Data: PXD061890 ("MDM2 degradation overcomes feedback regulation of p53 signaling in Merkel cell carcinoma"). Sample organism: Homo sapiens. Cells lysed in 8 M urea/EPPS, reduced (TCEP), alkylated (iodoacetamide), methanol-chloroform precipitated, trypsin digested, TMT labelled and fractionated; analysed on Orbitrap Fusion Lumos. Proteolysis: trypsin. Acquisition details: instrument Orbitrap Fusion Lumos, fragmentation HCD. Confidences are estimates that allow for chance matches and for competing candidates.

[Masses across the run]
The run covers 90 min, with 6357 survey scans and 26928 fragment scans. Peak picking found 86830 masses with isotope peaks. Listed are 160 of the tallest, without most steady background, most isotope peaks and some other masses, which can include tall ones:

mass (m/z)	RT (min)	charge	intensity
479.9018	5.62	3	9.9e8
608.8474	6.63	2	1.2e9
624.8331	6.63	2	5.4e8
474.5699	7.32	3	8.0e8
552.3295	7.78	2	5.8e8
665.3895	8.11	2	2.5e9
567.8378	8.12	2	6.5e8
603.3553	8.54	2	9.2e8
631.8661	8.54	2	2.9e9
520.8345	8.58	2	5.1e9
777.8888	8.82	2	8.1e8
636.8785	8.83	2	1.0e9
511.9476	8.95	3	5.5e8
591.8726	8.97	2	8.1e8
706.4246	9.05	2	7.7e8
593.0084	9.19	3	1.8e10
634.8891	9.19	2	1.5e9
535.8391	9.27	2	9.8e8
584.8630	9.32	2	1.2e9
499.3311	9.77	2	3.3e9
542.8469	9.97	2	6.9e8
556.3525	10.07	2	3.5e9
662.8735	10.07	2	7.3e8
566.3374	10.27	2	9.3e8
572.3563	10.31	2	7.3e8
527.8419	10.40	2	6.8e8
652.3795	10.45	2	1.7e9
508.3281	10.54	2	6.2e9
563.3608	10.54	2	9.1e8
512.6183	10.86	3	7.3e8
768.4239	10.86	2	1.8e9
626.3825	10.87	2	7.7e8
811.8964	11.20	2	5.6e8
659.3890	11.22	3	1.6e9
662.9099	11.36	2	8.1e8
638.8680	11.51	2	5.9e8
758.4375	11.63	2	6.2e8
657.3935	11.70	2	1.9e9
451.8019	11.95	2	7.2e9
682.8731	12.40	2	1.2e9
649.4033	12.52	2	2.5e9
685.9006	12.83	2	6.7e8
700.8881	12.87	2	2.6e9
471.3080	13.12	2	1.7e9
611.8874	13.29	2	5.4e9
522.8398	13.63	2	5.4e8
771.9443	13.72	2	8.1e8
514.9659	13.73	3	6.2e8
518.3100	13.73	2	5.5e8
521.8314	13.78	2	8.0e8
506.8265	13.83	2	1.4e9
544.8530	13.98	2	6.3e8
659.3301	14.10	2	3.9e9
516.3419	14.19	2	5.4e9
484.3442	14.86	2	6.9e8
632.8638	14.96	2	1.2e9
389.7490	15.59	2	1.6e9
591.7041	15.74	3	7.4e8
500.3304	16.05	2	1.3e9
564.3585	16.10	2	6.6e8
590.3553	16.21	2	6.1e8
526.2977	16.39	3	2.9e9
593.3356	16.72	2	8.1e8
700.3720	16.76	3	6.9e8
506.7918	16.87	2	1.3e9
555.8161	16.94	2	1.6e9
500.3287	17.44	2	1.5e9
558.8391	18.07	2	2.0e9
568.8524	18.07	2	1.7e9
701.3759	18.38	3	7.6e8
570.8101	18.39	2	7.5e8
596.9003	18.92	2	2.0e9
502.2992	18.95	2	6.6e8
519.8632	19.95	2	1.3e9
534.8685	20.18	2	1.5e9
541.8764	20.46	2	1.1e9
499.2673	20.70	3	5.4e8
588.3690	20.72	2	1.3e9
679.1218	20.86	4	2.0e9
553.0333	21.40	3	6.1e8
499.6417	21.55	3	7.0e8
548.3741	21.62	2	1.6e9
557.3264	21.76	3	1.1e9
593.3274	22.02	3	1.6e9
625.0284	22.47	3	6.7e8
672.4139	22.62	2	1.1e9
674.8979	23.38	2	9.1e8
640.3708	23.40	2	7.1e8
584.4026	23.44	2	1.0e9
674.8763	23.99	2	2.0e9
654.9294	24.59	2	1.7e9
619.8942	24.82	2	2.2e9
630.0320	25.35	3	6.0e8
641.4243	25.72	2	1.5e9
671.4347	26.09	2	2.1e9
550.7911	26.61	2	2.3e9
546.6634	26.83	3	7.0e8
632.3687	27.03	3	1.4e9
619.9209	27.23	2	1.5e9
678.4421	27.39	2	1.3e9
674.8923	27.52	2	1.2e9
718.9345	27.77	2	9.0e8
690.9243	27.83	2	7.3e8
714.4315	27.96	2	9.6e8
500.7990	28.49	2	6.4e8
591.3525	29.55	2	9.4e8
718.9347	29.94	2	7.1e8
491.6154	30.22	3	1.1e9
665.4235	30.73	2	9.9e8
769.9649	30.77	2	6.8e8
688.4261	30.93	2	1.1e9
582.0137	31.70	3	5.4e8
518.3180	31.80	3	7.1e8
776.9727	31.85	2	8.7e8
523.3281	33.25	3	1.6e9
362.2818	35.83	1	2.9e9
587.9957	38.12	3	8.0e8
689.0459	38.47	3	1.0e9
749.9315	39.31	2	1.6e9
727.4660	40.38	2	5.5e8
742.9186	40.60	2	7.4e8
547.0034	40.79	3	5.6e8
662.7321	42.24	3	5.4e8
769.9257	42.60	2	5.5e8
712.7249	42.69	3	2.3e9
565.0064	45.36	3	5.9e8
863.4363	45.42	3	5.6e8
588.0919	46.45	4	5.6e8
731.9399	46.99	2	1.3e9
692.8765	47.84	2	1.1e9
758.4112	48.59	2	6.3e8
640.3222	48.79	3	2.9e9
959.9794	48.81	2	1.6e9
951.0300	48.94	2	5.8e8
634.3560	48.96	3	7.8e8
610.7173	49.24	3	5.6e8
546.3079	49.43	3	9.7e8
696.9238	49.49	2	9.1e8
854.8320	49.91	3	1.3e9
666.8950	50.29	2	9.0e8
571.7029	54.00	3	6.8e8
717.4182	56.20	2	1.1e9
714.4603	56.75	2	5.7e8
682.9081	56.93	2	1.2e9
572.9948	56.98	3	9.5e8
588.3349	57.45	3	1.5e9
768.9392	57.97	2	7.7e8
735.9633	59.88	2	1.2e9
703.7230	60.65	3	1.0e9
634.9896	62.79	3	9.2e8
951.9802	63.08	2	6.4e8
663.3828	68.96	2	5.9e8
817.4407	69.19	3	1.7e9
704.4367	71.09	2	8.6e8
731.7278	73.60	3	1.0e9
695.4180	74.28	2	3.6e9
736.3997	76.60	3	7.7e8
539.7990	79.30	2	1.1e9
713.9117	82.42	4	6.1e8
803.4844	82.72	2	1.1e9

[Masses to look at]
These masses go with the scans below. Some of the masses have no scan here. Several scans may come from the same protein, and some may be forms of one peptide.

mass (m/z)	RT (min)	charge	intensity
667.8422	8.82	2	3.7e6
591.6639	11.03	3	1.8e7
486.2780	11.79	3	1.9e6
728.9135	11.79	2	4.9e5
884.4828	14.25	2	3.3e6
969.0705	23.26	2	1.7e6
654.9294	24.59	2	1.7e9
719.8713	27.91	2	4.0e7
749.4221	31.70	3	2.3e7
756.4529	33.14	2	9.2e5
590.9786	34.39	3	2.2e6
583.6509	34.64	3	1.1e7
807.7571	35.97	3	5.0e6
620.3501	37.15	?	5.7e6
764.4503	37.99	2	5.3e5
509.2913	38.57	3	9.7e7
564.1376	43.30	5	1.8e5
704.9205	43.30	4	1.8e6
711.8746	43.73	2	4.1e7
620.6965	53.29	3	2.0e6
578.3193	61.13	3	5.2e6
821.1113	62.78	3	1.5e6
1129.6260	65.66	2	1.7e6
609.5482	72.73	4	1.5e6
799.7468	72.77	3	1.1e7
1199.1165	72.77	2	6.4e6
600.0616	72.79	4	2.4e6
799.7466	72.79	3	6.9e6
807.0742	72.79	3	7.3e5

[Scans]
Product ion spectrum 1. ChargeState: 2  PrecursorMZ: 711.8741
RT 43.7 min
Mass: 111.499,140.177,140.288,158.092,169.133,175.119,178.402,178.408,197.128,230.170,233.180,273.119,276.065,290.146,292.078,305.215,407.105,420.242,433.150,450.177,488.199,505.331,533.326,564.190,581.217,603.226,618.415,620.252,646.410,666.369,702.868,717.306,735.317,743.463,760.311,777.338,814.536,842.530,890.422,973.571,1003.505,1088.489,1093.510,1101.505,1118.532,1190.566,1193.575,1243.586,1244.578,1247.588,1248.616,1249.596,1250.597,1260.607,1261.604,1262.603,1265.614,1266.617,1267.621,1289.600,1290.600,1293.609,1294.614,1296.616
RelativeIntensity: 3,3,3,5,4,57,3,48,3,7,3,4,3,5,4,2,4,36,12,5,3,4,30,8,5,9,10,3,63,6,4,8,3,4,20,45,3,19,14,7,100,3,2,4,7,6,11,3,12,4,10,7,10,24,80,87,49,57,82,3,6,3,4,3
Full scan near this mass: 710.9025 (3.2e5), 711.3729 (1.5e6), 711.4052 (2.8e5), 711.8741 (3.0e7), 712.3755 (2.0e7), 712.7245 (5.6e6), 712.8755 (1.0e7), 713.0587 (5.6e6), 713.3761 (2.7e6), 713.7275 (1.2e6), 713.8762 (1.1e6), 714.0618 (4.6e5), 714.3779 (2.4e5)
Best match: (tmtpro)-DLLPVMC(cam)DR
Assignment confidence: confident, 99%
Fragment annotation:
ion	m/z
y(1)-17	158.092
PV-28 internal	169.133
y(1)	175.119
PV internal	197.128
y(2)-17	273.119
C(cam)D internal	276.065
y(2)	290.146
MC(cam) internal	292.078
cleaved tag	305.215
MC(cam)D internal	407.105
b(1)	420.242
y(3)-17	433.150
y(3)	450.177
PVMC(cam) internal	488.199
a(2)	505.331
b(2)	533.326
y(4)-17	564.190
y(4)	581.217
PVMC(cam)D internal	603.226
a(3)	618.415
b(3)	646.410
parent-18(2+)	702.868
b(4)	743.463
y(6)-17	760.311
y(6)	777.338
a(5)	814.536
b(5)	842.530
y(7)	890.422
b(6)	973.571
y(8)	1003.505

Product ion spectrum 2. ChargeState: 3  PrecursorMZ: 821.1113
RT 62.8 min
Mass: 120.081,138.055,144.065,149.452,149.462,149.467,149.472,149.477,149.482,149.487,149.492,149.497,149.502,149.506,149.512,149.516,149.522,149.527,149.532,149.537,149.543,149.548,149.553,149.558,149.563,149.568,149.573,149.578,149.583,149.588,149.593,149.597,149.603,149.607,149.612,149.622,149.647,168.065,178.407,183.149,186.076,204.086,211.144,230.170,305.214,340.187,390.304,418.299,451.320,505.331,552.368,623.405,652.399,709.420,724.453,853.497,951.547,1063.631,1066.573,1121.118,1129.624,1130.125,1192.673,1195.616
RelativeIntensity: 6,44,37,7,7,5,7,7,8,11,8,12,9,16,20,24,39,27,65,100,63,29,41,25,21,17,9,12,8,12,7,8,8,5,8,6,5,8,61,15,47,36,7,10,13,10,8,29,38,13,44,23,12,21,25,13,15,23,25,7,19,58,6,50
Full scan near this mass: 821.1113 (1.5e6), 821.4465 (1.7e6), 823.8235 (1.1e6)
Best match: (tmtpro)-LSFGLEDEPLETATK(tmtpro) + O-linked sugar of composition HexNAc1 (+203.079 Da) (site open)
Assignment confidence: fairly confident, 90%
Fragment annotation:
ion	m/z
imm F	120.081
ox HexNAc fragment	138.055
ox HexNAc fragment	144.065
ox HexNAc-2H2O	168.065
ox HexNAc-H2O	186.076
ox HexNAc	204.086
cleaved tag	305.214
EPL internal	340.187
a(1)	390.304
b(1)	418.299
y(1)	451.320
b(2)	505.331
y(2)	552.368
y(3)	623.405
b(3)	652.399
b(4)	709.420
y(4)	724.453
y(5)	853.497
b(6)	951.547
y(7)	1063.631
b(7)	1066.573
Y0(2+)	1129.624
y(8)	1192.673
b(8)	1195.616

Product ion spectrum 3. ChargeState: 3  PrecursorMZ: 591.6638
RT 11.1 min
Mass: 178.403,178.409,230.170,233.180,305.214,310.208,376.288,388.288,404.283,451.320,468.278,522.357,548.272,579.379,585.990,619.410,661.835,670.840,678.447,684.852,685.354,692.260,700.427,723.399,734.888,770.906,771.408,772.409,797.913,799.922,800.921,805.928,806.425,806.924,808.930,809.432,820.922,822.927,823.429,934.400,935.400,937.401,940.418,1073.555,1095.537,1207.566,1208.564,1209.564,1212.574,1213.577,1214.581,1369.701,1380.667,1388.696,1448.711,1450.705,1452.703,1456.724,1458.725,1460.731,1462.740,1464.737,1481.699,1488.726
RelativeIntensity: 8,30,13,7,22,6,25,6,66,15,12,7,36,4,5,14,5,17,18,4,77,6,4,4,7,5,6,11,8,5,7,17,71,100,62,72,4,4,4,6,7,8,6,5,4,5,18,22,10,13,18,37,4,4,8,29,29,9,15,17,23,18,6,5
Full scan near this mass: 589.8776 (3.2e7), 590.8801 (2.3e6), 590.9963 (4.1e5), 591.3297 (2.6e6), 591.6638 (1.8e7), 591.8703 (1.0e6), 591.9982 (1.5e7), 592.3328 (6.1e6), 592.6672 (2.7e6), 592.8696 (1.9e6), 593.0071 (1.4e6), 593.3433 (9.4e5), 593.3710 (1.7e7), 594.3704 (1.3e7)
Best match: (tmtpro)-VPSGQNADVQK(tmtpro), carrying a sodium ion in place of a proton (+21.982 Da) at an undetermined site
Assignment confidence: doubtful, 35%
Fragment annotation:
ion	m/z
cleaved tag	305.214
a(1)	376.288
b(1)	404.283
y(1)	451.320
y(2)	579.379
parent-17(3+)	585.990
y(3)	678.447
y(10)(2+)	685.354
b(8)	1095.537
y(10)	1369.701

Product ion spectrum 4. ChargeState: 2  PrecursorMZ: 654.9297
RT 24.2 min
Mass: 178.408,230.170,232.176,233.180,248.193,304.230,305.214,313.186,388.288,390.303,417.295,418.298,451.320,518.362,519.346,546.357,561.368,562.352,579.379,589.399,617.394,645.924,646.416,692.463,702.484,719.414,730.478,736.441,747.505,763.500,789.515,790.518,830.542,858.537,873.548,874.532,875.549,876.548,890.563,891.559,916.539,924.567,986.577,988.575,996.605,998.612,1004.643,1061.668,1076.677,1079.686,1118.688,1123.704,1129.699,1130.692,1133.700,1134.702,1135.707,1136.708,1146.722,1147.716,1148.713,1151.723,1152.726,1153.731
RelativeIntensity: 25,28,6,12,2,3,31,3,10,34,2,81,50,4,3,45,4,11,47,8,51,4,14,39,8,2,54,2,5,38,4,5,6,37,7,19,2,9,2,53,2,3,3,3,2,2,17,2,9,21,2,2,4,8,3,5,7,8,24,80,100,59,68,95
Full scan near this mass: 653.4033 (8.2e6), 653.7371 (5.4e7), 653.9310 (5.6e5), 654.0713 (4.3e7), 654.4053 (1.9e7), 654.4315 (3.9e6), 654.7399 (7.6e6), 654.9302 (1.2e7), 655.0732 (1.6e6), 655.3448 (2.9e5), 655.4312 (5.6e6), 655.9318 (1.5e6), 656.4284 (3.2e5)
Best match: no reliable match

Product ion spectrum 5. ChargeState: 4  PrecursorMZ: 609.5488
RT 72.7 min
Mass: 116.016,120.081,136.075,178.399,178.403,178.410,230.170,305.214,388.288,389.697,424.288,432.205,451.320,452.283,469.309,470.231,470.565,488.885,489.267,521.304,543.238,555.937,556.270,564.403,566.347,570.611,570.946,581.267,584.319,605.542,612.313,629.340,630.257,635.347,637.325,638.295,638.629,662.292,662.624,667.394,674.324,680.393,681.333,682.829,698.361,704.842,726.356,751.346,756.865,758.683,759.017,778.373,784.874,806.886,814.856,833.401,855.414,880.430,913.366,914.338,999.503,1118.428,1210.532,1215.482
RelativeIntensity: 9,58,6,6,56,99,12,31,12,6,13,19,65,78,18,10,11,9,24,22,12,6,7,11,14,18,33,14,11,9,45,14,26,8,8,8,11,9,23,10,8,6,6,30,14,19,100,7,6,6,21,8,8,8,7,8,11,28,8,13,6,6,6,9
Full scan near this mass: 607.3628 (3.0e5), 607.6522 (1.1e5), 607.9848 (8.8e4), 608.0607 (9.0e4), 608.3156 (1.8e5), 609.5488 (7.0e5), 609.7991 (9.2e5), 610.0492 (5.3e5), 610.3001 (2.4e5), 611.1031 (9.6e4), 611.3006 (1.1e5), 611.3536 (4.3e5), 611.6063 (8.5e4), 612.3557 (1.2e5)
Best match: not identified

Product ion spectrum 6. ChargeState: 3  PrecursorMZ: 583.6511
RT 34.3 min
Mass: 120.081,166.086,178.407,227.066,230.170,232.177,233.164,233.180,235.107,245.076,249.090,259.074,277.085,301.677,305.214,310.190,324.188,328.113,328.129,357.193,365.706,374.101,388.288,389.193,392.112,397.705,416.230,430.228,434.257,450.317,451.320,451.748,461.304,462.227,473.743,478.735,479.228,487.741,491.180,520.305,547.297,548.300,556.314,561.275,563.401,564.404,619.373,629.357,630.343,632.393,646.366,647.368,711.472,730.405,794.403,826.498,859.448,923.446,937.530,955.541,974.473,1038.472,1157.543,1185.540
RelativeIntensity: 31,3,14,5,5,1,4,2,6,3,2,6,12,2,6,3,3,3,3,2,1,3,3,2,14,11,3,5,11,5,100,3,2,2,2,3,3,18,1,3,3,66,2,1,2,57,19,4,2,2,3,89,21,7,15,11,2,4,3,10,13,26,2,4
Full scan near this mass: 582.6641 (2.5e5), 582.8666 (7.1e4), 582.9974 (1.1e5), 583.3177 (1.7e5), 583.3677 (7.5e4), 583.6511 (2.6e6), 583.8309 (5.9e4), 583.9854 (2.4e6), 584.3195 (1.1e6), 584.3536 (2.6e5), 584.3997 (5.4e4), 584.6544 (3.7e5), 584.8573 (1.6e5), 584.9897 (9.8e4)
Best match: (tmtpro)-ENVM(ox)EDFLK(tmtpro)
Assignment confidence: confident, 99%
Fragment annotation:
ion	m/z
imm F	120.081
ED-18 internal	227.066
ED internal	245.076
M(ox)E-28 internal	249.090
M(ox)E-18 internal	259.074
M(ox)E internal	277.085
cleaved tag	305.214
M(ox)ED-18 internal	374.101
M(ox)ED internal	392.112
b(1)	434.257
y(1)	451.320
VM(ox)ED internal	491.180
a(2)	520.305
b(2)	548.300
y(2)	564.404
a(3)	619.373
b(3)-18	629.357
b(3)-17	630.343
b(3)	647.368
y(3)	711.472
b(4)-64	730.405
b(4)	794.403
y(4)	826.498
b(5)-64	859.448
b(5)	923.446
y(5)-18	937.530
y(5)	955.541
b(6)-64	974.473
b(6)	1038.472
a(7)	1157.543
b(7)	1185.540

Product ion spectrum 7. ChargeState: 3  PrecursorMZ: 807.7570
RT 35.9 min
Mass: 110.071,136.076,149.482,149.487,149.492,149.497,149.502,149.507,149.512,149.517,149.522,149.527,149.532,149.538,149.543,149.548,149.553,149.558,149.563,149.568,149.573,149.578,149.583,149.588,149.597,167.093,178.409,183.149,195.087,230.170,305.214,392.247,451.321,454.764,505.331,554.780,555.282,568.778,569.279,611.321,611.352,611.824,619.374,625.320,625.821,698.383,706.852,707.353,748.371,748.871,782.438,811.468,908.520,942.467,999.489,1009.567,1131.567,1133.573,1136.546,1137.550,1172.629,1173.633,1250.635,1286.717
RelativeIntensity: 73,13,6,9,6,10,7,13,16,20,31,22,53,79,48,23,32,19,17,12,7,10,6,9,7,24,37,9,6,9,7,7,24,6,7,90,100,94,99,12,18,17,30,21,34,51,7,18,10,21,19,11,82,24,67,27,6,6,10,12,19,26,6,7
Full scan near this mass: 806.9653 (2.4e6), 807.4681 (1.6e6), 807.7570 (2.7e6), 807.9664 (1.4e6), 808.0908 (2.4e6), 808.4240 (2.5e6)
Best match: (tmtpro)-SLNYC(cam)GHIYTPISC(cam)K(tmtpro)
Assignment confidence: confident, 99%
Fragment annotation:
ion	m/z
imm H	110.071
imm Y	136.076
cleaved tag	305.214
b(1)	392.247
y(1)	451.321
y(5)(2+)	454.764
b(2)	505.331
b(7)(2+)	568.778
b(7)(2+)+i	569.279
y(2)	611.352
b(3)	619.374
b(8)(2+)	625.320
y(3)	698.383
b(9)(2+)	706.852
b(10)-18(2+)	748.371
b(4)	782.438
y(4)	811.468
y(5)	908.520
b(5)	942.467
b(6)	999.489
y(6)	1009.567
b(7)	1136.546
b(7)+i	1137.550
y(7)	1172.629
y(7)+i	1173.633

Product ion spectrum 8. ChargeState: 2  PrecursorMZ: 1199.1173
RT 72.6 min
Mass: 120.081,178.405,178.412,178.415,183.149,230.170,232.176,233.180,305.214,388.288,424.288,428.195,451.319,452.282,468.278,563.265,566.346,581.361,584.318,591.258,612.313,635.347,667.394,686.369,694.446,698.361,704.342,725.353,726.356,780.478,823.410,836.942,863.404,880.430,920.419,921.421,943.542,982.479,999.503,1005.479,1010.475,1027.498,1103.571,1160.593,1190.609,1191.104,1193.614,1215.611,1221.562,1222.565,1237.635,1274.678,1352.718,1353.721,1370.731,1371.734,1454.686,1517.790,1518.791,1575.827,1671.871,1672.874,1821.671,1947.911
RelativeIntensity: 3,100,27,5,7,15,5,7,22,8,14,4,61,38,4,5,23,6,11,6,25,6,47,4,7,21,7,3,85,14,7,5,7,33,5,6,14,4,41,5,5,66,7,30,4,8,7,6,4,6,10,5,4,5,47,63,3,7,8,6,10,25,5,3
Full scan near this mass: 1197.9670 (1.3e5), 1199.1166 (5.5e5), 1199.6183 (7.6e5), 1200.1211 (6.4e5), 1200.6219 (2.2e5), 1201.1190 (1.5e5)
Best match: (tmtpro)-FC(cam)NPGFPIGC(cam)YITDK(tmtpro)
Assignment confidence: confident, 99%
Fragment annotation:
ion	m/z
imm F	120.081
cleaved tag	305.214
a(1)	424.288
PIGC(cam) internal	428.195
y(1)	451.319
b(1)	452.282
y(2)	566.346
a(2)	584.318
PIGC(cam)Y internal	591.258
b(2)	612.313
y(3)	667.394
a(3)	698.361
PIGC(cam)YI internal	704.342
b(3)	726.356
y(4)	780.478
b(4)	823.410
b(5)-17	863.404
b(5)	880.430
y(5)	943.542
a(6)	999.503
b(6)-17	1010.475
b(6)	1027.498
y(6)	1103.571
y(7)	1160.593
parent-17(2+)	1190.609
parent-17(2+)+i	1191.104
b(8)	1237.635
y(9)-18	1352.718
y(9)-18+i	1353.721
y(9)	1370.731
y(9)+i	1371.734
b(10)	1454.686
y(10)	1517.790
y(10)+i	1518.791
y(12)	1671.871

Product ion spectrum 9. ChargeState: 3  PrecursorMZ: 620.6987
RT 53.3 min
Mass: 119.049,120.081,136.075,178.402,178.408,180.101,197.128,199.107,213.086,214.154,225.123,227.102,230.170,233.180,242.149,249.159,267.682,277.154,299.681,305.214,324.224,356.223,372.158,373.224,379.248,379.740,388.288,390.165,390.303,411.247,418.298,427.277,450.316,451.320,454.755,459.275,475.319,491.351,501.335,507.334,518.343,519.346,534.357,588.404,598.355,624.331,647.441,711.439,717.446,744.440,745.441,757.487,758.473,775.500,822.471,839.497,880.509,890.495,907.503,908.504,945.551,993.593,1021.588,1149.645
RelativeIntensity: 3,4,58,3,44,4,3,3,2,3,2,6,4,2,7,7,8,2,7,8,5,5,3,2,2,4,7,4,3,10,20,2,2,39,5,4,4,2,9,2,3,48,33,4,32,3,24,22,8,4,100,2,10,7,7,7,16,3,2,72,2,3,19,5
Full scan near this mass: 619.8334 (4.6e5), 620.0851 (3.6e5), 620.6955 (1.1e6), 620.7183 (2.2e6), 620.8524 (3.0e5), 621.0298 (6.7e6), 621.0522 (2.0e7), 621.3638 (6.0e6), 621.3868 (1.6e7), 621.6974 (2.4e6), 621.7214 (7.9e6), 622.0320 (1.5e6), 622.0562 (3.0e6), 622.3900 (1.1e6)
Best match: (tmtpro)-LTPEYLQLM(ox)K(tmtpro)
Assignment confidence: confident, 99%
Fragment annotation:
ion	m/z
imm Y	136.075
TP internal	199.107
LQ-28 internal	214.154
PE internal	227.102
LQ internal	242.149
YL-28 internal	249.159
y(2)-64(2+)	267.682
YL internal	277.154
y(2)(2+)	299.681
cleaved tag	305.214
y(3)-64(2+)	324.224
y(3)(2+)	356.223
PEY-18 internal	372.158
PEY internal	390.165
a(1)	390.303
b(1)	418.298
y(1)	451.320
a(2)	491.351
b(2)-18	501.335
b(2)	519.346
y(2)-64	534.357
a(3)	588.404
y(2)	598.355
y(3)-64	647.441
y(3)	711.439
a(4)	717.446
b(4)	745.441
y(4)-64	775.500
y(4)-17	822.471
y(4)	839.497
a(5)	880.509
b(5)-18	890.495
b(5)	908.504
a(6)	993.593
b(6)	1021.588
b(7)	1149.645

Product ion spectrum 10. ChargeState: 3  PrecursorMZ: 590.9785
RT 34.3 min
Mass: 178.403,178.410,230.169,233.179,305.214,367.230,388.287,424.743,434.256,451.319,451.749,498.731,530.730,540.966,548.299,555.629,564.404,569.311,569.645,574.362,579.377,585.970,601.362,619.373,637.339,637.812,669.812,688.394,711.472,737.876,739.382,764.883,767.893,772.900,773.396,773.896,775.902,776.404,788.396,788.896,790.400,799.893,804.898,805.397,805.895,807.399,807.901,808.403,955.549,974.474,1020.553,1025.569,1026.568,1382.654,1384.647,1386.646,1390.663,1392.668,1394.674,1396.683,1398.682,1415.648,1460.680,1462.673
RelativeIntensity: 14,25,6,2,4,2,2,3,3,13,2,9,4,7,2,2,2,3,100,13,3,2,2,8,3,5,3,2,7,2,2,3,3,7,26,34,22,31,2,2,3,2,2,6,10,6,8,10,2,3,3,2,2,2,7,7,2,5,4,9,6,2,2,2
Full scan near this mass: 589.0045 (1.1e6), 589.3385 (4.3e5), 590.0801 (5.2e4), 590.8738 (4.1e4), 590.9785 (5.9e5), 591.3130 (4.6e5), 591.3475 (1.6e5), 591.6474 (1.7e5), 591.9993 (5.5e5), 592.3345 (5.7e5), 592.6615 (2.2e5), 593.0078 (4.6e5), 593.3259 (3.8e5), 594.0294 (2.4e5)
Best match: (tmtpro)-ENVM(ox)EDFLK(tmtpro) with a sodium ion in place of a proton (+21.982 Da); the site is not settled
Assignment confidence: tentative, 40%
Fragment annotation:
ion	m/z
cleaved tag	305.214
y(4)(2+)	424.743
b(1)	434.256
y(1)	451.319
b(2)	548.299
y(2)	564.404
parent-64(3+)	569.645
a(3)	619.373
y(3)	711.472

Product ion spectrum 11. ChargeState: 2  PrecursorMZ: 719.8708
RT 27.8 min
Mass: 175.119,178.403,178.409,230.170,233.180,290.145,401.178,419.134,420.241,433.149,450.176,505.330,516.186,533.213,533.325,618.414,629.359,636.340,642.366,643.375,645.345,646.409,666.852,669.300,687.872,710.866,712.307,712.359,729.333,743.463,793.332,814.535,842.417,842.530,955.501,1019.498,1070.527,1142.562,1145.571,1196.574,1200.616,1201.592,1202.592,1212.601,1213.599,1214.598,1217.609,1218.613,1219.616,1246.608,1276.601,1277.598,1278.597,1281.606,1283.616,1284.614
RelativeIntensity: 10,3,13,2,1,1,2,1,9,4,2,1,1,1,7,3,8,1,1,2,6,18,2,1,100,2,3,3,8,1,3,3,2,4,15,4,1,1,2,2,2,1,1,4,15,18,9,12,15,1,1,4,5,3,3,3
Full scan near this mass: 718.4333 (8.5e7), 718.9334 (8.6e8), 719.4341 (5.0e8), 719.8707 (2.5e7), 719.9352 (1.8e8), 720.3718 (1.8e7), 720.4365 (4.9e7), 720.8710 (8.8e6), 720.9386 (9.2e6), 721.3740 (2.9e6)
Compared with scan 1, the neutral mass is about 15.99 Da heavier. The peaks in common include that scan's b(1), b(2), b(3), b(4), b(5), y(1), y(2) and y(3). Moved by the same mass: that scan's y(6) to 793.332, y(8) to 1019.498.
Best match: (tmtpro)-DLLPVM(ox)C(cam)DR
Assignment confidence: confident, 99%
Fragment annotation:
ion	m/z
y(1)	175.119
y(2)	290.145
b(1)	420.241
y(3)-17	433.149
y(3)	450.176
a(2)	505.330
y(4)-64	533.213
b(2)	533.325
a(3)	618.414
b(3)	646.409
parent-64(2+)	687.872
parent-18(2+)	710.866
y(6)-64	729.333
b(4)	743.463
y(6)	793.332
a(5)	814.535
y(7)-64	842.417
b(5)	842.530
y(8)-64	955.501
y(8)	1019.498
b(8)-64	1200.616
b(8)-18	1246.608

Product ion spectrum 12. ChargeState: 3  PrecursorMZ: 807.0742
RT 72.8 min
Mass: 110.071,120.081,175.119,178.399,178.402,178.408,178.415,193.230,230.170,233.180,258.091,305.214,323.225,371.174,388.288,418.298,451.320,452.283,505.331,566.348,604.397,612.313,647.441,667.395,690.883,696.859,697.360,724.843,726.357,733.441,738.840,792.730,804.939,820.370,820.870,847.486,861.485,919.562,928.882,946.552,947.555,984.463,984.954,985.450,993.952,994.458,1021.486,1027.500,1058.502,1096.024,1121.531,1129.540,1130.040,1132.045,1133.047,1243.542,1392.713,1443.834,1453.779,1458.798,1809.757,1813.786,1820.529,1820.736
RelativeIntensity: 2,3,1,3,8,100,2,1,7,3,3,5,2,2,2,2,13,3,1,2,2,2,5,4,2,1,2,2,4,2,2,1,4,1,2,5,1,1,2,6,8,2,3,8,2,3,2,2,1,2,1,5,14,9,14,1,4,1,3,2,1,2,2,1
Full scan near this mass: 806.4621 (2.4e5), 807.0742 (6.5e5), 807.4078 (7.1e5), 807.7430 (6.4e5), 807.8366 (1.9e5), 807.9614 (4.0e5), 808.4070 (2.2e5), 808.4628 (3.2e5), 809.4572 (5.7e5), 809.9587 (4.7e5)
Best match: unassigned

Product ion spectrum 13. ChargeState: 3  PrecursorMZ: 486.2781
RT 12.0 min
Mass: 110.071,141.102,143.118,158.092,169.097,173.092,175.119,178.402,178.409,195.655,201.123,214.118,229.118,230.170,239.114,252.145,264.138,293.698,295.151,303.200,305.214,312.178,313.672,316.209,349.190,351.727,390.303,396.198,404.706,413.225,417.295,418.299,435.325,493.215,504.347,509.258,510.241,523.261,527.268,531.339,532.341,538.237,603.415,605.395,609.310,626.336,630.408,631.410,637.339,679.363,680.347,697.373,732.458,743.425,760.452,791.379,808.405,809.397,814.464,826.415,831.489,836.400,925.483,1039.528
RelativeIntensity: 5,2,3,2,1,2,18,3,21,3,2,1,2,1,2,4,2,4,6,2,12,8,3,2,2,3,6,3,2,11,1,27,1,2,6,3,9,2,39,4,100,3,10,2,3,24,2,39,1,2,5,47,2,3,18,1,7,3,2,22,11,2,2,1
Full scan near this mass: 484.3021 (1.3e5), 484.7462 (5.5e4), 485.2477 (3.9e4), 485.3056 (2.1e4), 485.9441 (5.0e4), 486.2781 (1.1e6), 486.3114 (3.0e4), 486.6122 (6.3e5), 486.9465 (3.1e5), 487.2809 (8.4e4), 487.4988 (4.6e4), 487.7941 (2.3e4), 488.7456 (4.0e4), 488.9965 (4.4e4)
Best match: (tmtpro)-LNVEAVNTHR
Assignment confidence: confident, 99%
Fragment annotation:
ion	m/z
imm H	110.071
y(1)-17	158.092
y(1)	175.119
VE-28 internal	201.123
NV internal	214.118
VE internal	229.118
TH internal	239.114
y(4)(2+)	264.138
y(2)-17	295.151
cleaved tag	305.214
y(2)	312.178
y(5)(2+)	313.672
y(6)(2+)	349.190
a(1)	390.303
y(3)-17	396.198
y(7)-18(2+)	404.706
y(3)	413.225
b(1)	418.299
a(2)	504.347
y(4)-18	509.258
y(4)-17	510.241
y(4)	527.268
b(2)	532.341
a(3)	603.415
y(5)-17	609.310
y(5)	626.336
b(3)	631.410
y(6)-18	679.363
y(6)-17	680.347
y(6)	697.373
a(4)	732.458
b(4)-17	743.425
b(4)	760.452
y(7)-18	808.405
y(7)-17	809.397
b(5)-17	814.464
y(7)	826.415
b(5)	831.489
y(8)	925.483
y(9)	1039.528

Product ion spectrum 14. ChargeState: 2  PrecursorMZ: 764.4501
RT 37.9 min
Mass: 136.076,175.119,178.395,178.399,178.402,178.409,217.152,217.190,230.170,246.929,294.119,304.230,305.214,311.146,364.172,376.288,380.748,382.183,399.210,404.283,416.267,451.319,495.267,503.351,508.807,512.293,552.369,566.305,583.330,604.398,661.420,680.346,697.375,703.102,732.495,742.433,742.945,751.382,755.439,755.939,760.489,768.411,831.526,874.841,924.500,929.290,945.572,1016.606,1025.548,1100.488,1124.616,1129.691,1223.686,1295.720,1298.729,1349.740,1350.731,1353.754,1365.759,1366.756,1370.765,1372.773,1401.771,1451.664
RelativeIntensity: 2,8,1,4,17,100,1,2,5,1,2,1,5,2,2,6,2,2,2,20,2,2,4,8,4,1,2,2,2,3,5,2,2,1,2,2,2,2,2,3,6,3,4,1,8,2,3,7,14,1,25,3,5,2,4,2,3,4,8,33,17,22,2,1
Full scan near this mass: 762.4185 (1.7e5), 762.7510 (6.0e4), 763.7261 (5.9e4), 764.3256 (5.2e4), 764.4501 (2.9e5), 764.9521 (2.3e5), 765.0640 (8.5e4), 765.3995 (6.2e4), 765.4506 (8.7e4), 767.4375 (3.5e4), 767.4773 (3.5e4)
Best match: (tmtpro)-VVTGVANALAH(ox)R
Assignment confidence: leaning, 75%
Fragment annotation:
ion	m/z
y(1)	175.119
cleaved tag	305.214
y(2)-17	311.146
a(1)	376.288
y(3)-17	382.183
y(3)	399.210
b(1)	404.283
y(4)-17	495.267
b(2)	503.351
y(4)	512.293
y(5)-17	566.305
y(5)	583.330
b(3)	604.398
b(4)	661.420
y(6)-17	680.346
y(6)	697.375
a(5)	732.495
y(7)-17	751.382
parent-18(2+)	755.439
parent-17(2+)	755.939
b(5)	760.489
y(7)	768.411
b(6)	831.526
y(9)	924.500
b(7)	945.572
b(8)	1016.606
y(10)	1025.548
y(11)	1124.616
b(9)	1129.691

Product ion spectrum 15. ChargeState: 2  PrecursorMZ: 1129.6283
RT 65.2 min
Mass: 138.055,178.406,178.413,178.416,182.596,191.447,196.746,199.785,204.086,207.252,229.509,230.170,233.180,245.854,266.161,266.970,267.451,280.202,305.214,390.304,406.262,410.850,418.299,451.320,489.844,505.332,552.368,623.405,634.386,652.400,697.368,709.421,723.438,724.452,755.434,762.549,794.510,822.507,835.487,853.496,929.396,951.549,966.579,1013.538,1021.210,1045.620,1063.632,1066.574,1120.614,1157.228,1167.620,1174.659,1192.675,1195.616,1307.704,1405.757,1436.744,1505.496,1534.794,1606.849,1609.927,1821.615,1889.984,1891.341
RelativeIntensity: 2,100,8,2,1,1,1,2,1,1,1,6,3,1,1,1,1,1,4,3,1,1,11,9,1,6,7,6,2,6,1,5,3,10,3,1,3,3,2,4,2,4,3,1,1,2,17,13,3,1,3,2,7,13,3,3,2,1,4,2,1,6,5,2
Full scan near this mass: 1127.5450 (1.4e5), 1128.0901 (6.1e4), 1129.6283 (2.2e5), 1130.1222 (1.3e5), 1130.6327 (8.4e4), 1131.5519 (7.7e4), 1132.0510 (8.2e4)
Best match: (tmtpro)-LSFGLEDEPLETATK(tmtpro)
Assignment confidence: confident, 99%
Fragment annotation:
ion	m/z
cleaved tag	305.214
a(1)	390.304
b(1)	418.299
y(1)	451.320
b(2)	505.332
y(2)	552.368
y(3)	623.405
b(3)-18	634.386
b(3)	652.400
b(4)	709.421
y(4)	724.452
a(5)	794.510
b(5)	822.507
y(5)-18	835.487
y(5)	853.496
b(6)	951.549
y(6)	966.579
y(7)-18	1045.620
y(7)	1063.632
b(7)	1066.574
parent-18(2+)	1120.614
a(8)	1167.620
y(8)-18	1174.659
y(8)	1192.675
b(8)	1195.616
y(9)	1307.704
b(10)	1405.757
y(10)	1436.744
b(11)	1534.794
y(12)	1606.849

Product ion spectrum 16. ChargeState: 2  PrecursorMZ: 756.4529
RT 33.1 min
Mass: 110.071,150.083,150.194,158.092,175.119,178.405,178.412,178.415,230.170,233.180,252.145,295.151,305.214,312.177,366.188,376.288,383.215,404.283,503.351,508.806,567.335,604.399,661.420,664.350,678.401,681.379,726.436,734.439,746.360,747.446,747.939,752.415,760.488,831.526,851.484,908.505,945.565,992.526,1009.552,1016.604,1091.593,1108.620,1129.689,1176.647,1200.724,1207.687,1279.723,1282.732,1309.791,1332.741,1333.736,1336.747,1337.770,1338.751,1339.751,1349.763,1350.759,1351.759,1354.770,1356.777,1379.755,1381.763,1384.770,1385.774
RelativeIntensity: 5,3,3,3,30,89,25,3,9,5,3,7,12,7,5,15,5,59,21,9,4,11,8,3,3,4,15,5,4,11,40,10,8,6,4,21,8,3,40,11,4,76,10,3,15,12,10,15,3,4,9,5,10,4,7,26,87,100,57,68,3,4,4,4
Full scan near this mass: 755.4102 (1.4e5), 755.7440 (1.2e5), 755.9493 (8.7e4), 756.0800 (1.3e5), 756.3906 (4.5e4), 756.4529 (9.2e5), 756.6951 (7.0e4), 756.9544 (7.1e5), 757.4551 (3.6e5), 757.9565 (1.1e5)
Best match: (tmtpro)-VVTGVANALAHR
Assignment confidence: confident, 99%
Fragment annotation:
ion	m/z
imm H	110.071
y(1)-17	158.092
y(1)	175.119
y(2)-17	295.151
cleaved tag	305.214
y(2)	312.177
y(3)-17	366.188
a(1)	376.288
y(3)	383.215
b(1)	404.283
b(2)	503.351
y(5)	567.335
b(3)	604.399
b(4)	661.420
y(6)-17	664.350
y(6)	681.379
parent-18(2+)	747.446
parent-17(2+)	747.939
y(7)	752.415
b(5)	760.488
b(6)	831.526
y(8)	851.484
y(9)	908.505
b(7)	945.565
y(10)-17	992.526
y(10)	1009.552
b(8)	1016.604
y(11)-17	1091.593
y(11)	1108.620
b(9)	1129.689
b(10)	1200.724

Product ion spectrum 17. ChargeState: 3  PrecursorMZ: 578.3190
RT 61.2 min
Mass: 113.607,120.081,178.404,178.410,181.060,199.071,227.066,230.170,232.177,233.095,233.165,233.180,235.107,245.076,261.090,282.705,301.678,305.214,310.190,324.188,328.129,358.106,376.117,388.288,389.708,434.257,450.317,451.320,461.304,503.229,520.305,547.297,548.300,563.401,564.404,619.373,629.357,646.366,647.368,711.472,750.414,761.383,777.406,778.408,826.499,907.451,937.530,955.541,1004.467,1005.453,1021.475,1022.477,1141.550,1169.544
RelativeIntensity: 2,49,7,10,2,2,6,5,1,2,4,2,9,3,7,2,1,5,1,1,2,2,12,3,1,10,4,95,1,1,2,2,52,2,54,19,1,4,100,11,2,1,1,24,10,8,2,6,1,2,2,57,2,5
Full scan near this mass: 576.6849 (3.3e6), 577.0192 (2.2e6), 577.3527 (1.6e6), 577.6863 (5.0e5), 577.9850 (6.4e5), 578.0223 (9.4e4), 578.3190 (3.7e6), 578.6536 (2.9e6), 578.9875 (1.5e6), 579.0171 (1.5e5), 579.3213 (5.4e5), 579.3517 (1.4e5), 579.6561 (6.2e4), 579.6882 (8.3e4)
Relative to scan 6, this peptide measures about 16.00 Da lighter. Recurring here: that scan's b(1), b(2), b(3), y(1), y(2), y(3), y(4) and y(5). Shifted by that mass: that scan's b(4) to 778.408, b(5) to 907.451, b(6) to 1022.477, b(7) to 1169.544.
Best match: (tmtpro)-ENVMEDFLK(tmtpro)
Assignment confidence: confident, 99%
Fragment annotation:
ion	m/z
imm F	120.081
ED-18 internal	227.066
ME-28 internal	233.095
ED internal	245.076
ME internal	261.090
y(2)(2+)	282.705
cleaved tag	305.214
MED-18 internal	358.106
MED internal	376.117
b(1)	434.257
y(1)	451.320
a(2)	520.305
b(2)	548.300
y(2)	564.404
a(3)	619.373
b(3)-18	629.357
b(3)	647.368
y(3)	711.472
a(4)	750.414
b(4)-17	761.383
b(4)	778.408
y(4)	826.499
b(5)	907.451
y(5)-18	937.530
y(5)	955.541
b(6)-18	1004.467
b(6)-17	1005.453
b(6)	1022.477
a(7)	1141.550
b(7)	1169.544

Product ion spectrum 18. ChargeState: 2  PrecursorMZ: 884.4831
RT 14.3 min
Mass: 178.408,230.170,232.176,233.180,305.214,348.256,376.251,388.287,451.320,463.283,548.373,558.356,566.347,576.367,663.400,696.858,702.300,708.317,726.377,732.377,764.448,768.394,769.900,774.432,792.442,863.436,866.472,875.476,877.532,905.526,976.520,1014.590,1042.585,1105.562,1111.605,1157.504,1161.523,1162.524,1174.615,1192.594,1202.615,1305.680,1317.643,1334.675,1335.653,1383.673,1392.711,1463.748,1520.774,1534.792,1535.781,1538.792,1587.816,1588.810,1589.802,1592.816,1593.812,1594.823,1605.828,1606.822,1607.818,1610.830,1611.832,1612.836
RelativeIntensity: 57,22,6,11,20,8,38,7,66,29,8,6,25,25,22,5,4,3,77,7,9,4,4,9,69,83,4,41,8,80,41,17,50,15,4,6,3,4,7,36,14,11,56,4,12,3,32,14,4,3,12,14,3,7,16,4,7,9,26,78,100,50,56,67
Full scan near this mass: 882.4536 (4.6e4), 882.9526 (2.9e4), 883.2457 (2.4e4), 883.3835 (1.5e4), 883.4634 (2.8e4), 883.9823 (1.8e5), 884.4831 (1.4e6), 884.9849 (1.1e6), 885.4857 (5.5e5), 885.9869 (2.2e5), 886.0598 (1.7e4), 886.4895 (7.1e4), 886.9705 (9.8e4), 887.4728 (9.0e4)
Best match: (tmtpro)-ASLSELHC(cam)DK(tmtpro)
Assignment confidence: confident, 99%
Fragment annotation:
ion	m/z
cleaved tag	305.214
a(1)	348.256
b(1)	376.251
y(1)	451.320
b(2)	463.283
a(3)	548.373
b(3)-18	558.356
y(2)	566.347
b(3)	576.367
b(4)	663.400
y(9)(2+)	696.858
y(3)	726.377
a(5)	764.448
b(5)-18	774.432
b(5)	792.442
y(4)	863.436
parent-18(2+)	875.476
a(6)	877.532
b(6)	905.526
y(5)	976.520
a(7)	1014.590
b(7)	1042.585
y(6)	1105.562
a(8)	1174.615
y(7)	1192.594
b(8)	1202.615
y(8)	1305.680
b(9)	1317.643
y(9)	1392.711

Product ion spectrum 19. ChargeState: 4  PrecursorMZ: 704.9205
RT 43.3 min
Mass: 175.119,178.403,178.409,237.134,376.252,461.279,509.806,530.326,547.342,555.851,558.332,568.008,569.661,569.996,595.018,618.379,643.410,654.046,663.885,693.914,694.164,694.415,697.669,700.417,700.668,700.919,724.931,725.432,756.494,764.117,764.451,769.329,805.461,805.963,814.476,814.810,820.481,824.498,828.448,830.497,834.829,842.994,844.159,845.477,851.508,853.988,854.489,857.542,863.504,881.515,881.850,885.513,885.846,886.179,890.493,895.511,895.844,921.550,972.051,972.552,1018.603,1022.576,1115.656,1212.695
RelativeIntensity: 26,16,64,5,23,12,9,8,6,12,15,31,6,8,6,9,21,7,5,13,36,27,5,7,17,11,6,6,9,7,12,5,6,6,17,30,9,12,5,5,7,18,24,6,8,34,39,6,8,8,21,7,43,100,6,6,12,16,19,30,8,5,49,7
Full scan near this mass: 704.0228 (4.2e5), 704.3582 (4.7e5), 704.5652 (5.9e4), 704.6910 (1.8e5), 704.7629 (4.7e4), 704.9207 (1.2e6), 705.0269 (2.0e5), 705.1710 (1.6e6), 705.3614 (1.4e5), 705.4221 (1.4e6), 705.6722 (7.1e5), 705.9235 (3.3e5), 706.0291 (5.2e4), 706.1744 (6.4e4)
Best match: (tmtpro)-APGLLTPRPPGSPRPPPPVTPAALR
Assignment confidence: confident, 99%
Fragment annotation:
ion	m/z
y(1)	175.119
b(1)	376.252
y(9)(2+)	461.279
y(10)(2+)	509.806
b(3)	530.326
b(8)-17(2+)	547.342
b(8)(2+)	555.851
y(11)(2+)	558.332
b(14)(3+)	568.008
y(17)(3+)	569.661
y(17)(3+)+i	569.996
b(4)	643.410
y(19)(3+)	654.046
parent-18(4+)	700.417
parent-17(4+)	700.668
parent-17(4+)+i	700.919
b(12)(2+)	724.931
b(12)(2+)+i	725.432
b(5)	756.494
b(20)(3+)	764.117
b(13)-18(2+)	764.451
y(16)(2+)	805.461
y(16)(2+)+i	805.963
y(24)(3+)	814.476
y(24)(3+)+i	814.810
y(8)	824.498
b(14)-17(2+)	842.994
y(17)-17(2+)	845.477
b(14)(2+)	851.508
y(17)(2+)	853.988
y(17)(2+)+i	854.489
b(6)	857.542
b(24)(3+)	881.515
b(24)(3+)+i	881.850
y(9)	921.550
y(19)-17(2+)	972.051
y(19)-17(2+)+i	972.552
y(10)	1018.603
y(20)-17(2+)	1022.576
y(11)	1115.656
y(24)-17(2+)	1212.695

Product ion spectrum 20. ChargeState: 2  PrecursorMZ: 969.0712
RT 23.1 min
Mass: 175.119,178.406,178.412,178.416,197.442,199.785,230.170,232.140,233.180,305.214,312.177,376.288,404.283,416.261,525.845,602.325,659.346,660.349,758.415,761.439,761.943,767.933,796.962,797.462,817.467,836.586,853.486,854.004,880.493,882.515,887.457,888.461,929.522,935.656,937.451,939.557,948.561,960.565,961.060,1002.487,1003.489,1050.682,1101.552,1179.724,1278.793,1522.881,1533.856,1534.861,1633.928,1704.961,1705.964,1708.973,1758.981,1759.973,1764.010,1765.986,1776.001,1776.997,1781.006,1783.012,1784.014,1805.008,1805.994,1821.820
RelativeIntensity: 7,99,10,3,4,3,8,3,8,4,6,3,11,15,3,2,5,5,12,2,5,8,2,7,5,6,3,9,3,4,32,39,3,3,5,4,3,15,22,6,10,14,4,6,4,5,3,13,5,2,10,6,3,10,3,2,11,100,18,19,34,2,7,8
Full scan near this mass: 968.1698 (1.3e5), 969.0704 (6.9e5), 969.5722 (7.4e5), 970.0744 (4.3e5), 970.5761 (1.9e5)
Best match: (tmtpro)-VK(tmtpro)VDEVGGEALGR
Assignment confidence: confident, 99%
Fragment annotation:
ion	m/z
y(1)	175.119
y(2)	232.140
cleaved tag	305.214
a(1)	376.288
b(1)	404.283
y(4)	416.261
y(6)	602.325
y(7)	659.346
y(8)	758.415
b(9)(2+)	761.439
b(10)(2+)	796.962
b(2)	836.586
y(9)	887.457
b(3)	935.656
y(10)	1002.487
b(4)	1050.682
y(11)	1101.552
b(5)	1179.724
b(6)	1278.793
y(12)	1533.856

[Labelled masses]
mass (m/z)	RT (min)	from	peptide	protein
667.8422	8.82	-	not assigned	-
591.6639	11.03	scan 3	(tmtpro)-VPSGQNADVQK(tmtpro) plus a sodium ion in place of a proton (+21.982 Da), site not determined (only a guess)	NAA50, if the peptide is right
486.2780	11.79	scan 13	(tmtpro)-LNVEAVNTHR	PFKFB2 (or a close relative)
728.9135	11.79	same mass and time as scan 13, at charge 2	(tmtpro)-LNVEAVNTHR	PFKFB2 (or a close relative)
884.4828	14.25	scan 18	(tmtpro)-ASLSELHC(cam)DK(tmtpro)	Hemoglobin fetal subunit beta (P02081) of Bos taurus (or a close relative), a contaminant
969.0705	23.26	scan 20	(tmtpro)-VK(tmtpro)VDEVGGEALGR	Hemoglobin fetal subunit beta (P02081) of Bos taurus (or a close relative), a contaminant
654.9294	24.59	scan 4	not assigned	-
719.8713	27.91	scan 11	(tmtpro)-DLLPVM(ox)C(cam)DR	USP7
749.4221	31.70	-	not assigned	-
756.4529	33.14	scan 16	(tmtpro)-VVTGVANALAHR	Hemoglobin fetal subunit beta (P02081) of Bos taurus (or a close relative), a contaminant
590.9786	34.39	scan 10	(tmtpro)-ENVM(ox)EDFLK(tmtpro) plus a sodium ion in place of a proton (+21.982 Da), site not determined (only a guess)	PFKFB2, if the peptide is right
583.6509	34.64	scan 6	(tmtpro)-ENVM(ox)EDFLK(tmtpro)	PFKFB2
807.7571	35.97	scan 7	(tmtpro)-SLNYC(cam)GHIYTPISC(cam)K(tmtpro)	USP7
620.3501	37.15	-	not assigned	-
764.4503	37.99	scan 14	(tmtpro)-VVTGVANALAH(ox)R (uncertain)	Hemoglobin fetal subunit beta (P02081) of Bos taurus (or a close relative), a contaminant, if the peptide is right
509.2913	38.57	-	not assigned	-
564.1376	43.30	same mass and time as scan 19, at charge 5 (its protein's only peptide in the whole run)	(tmtpro)-APGLLTPRPPGSPRPPPPVTPAALR	PRR36 (rests on one peptide)
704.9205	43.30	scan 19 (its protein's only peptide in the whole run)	(tmtpro)-APGLLTPRPPGSPRPPPPVTPAALR	PRR36 (rests on one peptide)
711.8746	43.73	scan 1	(tmtpro)-DLLPVMC(cam)DR	USP7
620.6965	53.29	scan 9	(tmtpro)-LTPEYLQLM(ox)K(tmtpro)	ERLIN2
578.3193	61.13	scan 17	(tmtpro)-ENVMEDFLK(tmtpro)	PFKFB2
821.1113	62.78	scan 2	(tmtpro)-LSFGLEDEPLETATK(tmtpro) with O-linked sugar of composition HexNAc1 (+203.079 Da) (unlocalised)	ERLIN2
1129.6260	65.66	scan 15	(tmtpro)-LSFGLEDEPLETATK(tmtpro)	ERLIN2
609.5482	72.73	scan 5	not assigned	-
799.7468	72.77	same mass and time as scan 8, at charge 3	(tmtpro)-FC(cam)NPGFPIGC(cam)YITDK(tmtpro)	TM9SF2
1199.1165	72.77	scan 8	(tmtpro)-FC(cam)NPGFPIGC(cam)YITDK(tmtpro)	TM9SF2
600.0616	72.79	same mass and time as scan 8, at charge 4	(tmtpro)-FC(cam)NPGFPIGC(cam)YITDK(tmtpro)	TM9SF2
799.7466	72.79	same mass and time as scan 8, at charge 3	(tmtpro)-FC(cam)NPGFPIGC(cam)YITDK(tmtpro)	TM9SF2
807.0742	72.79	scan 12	not assigned	-

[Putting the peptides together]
- Scans 1, 7 and 11: 2 peptides of Ubiquitin carboxyl-terminal hydrolase 7 (USP7, Q93009). These scans cover residues 698-712 and 715-723 of its 1102 residues.
- Scans 2, 9 and 15: 2 peptides of Erlin-2 (ERLIN2, O94905). These scans cover residues 276-285 and 323-337 of its 339 residues.
- Scans 6, 13 and 17: 2 peptides of 6-phosphofructo-2-kinase/fructose-2,6-bisphosphatase 2 (PFKFB2, O60825). These scans cover residues 184-192 and 437-446 of its 505 residues. 1 of the peptides could also come from a close relative. Scan 10 may belong here too.
- Scans 16, 18 and 20: 3 peptides of Hemoglobin fetal subunit beta (P02081, Bos taurus), a common contaminant. These scans cover residues 17-29, 85-94 and 132-143 of its 145 residues. Scan 14 may belong here too.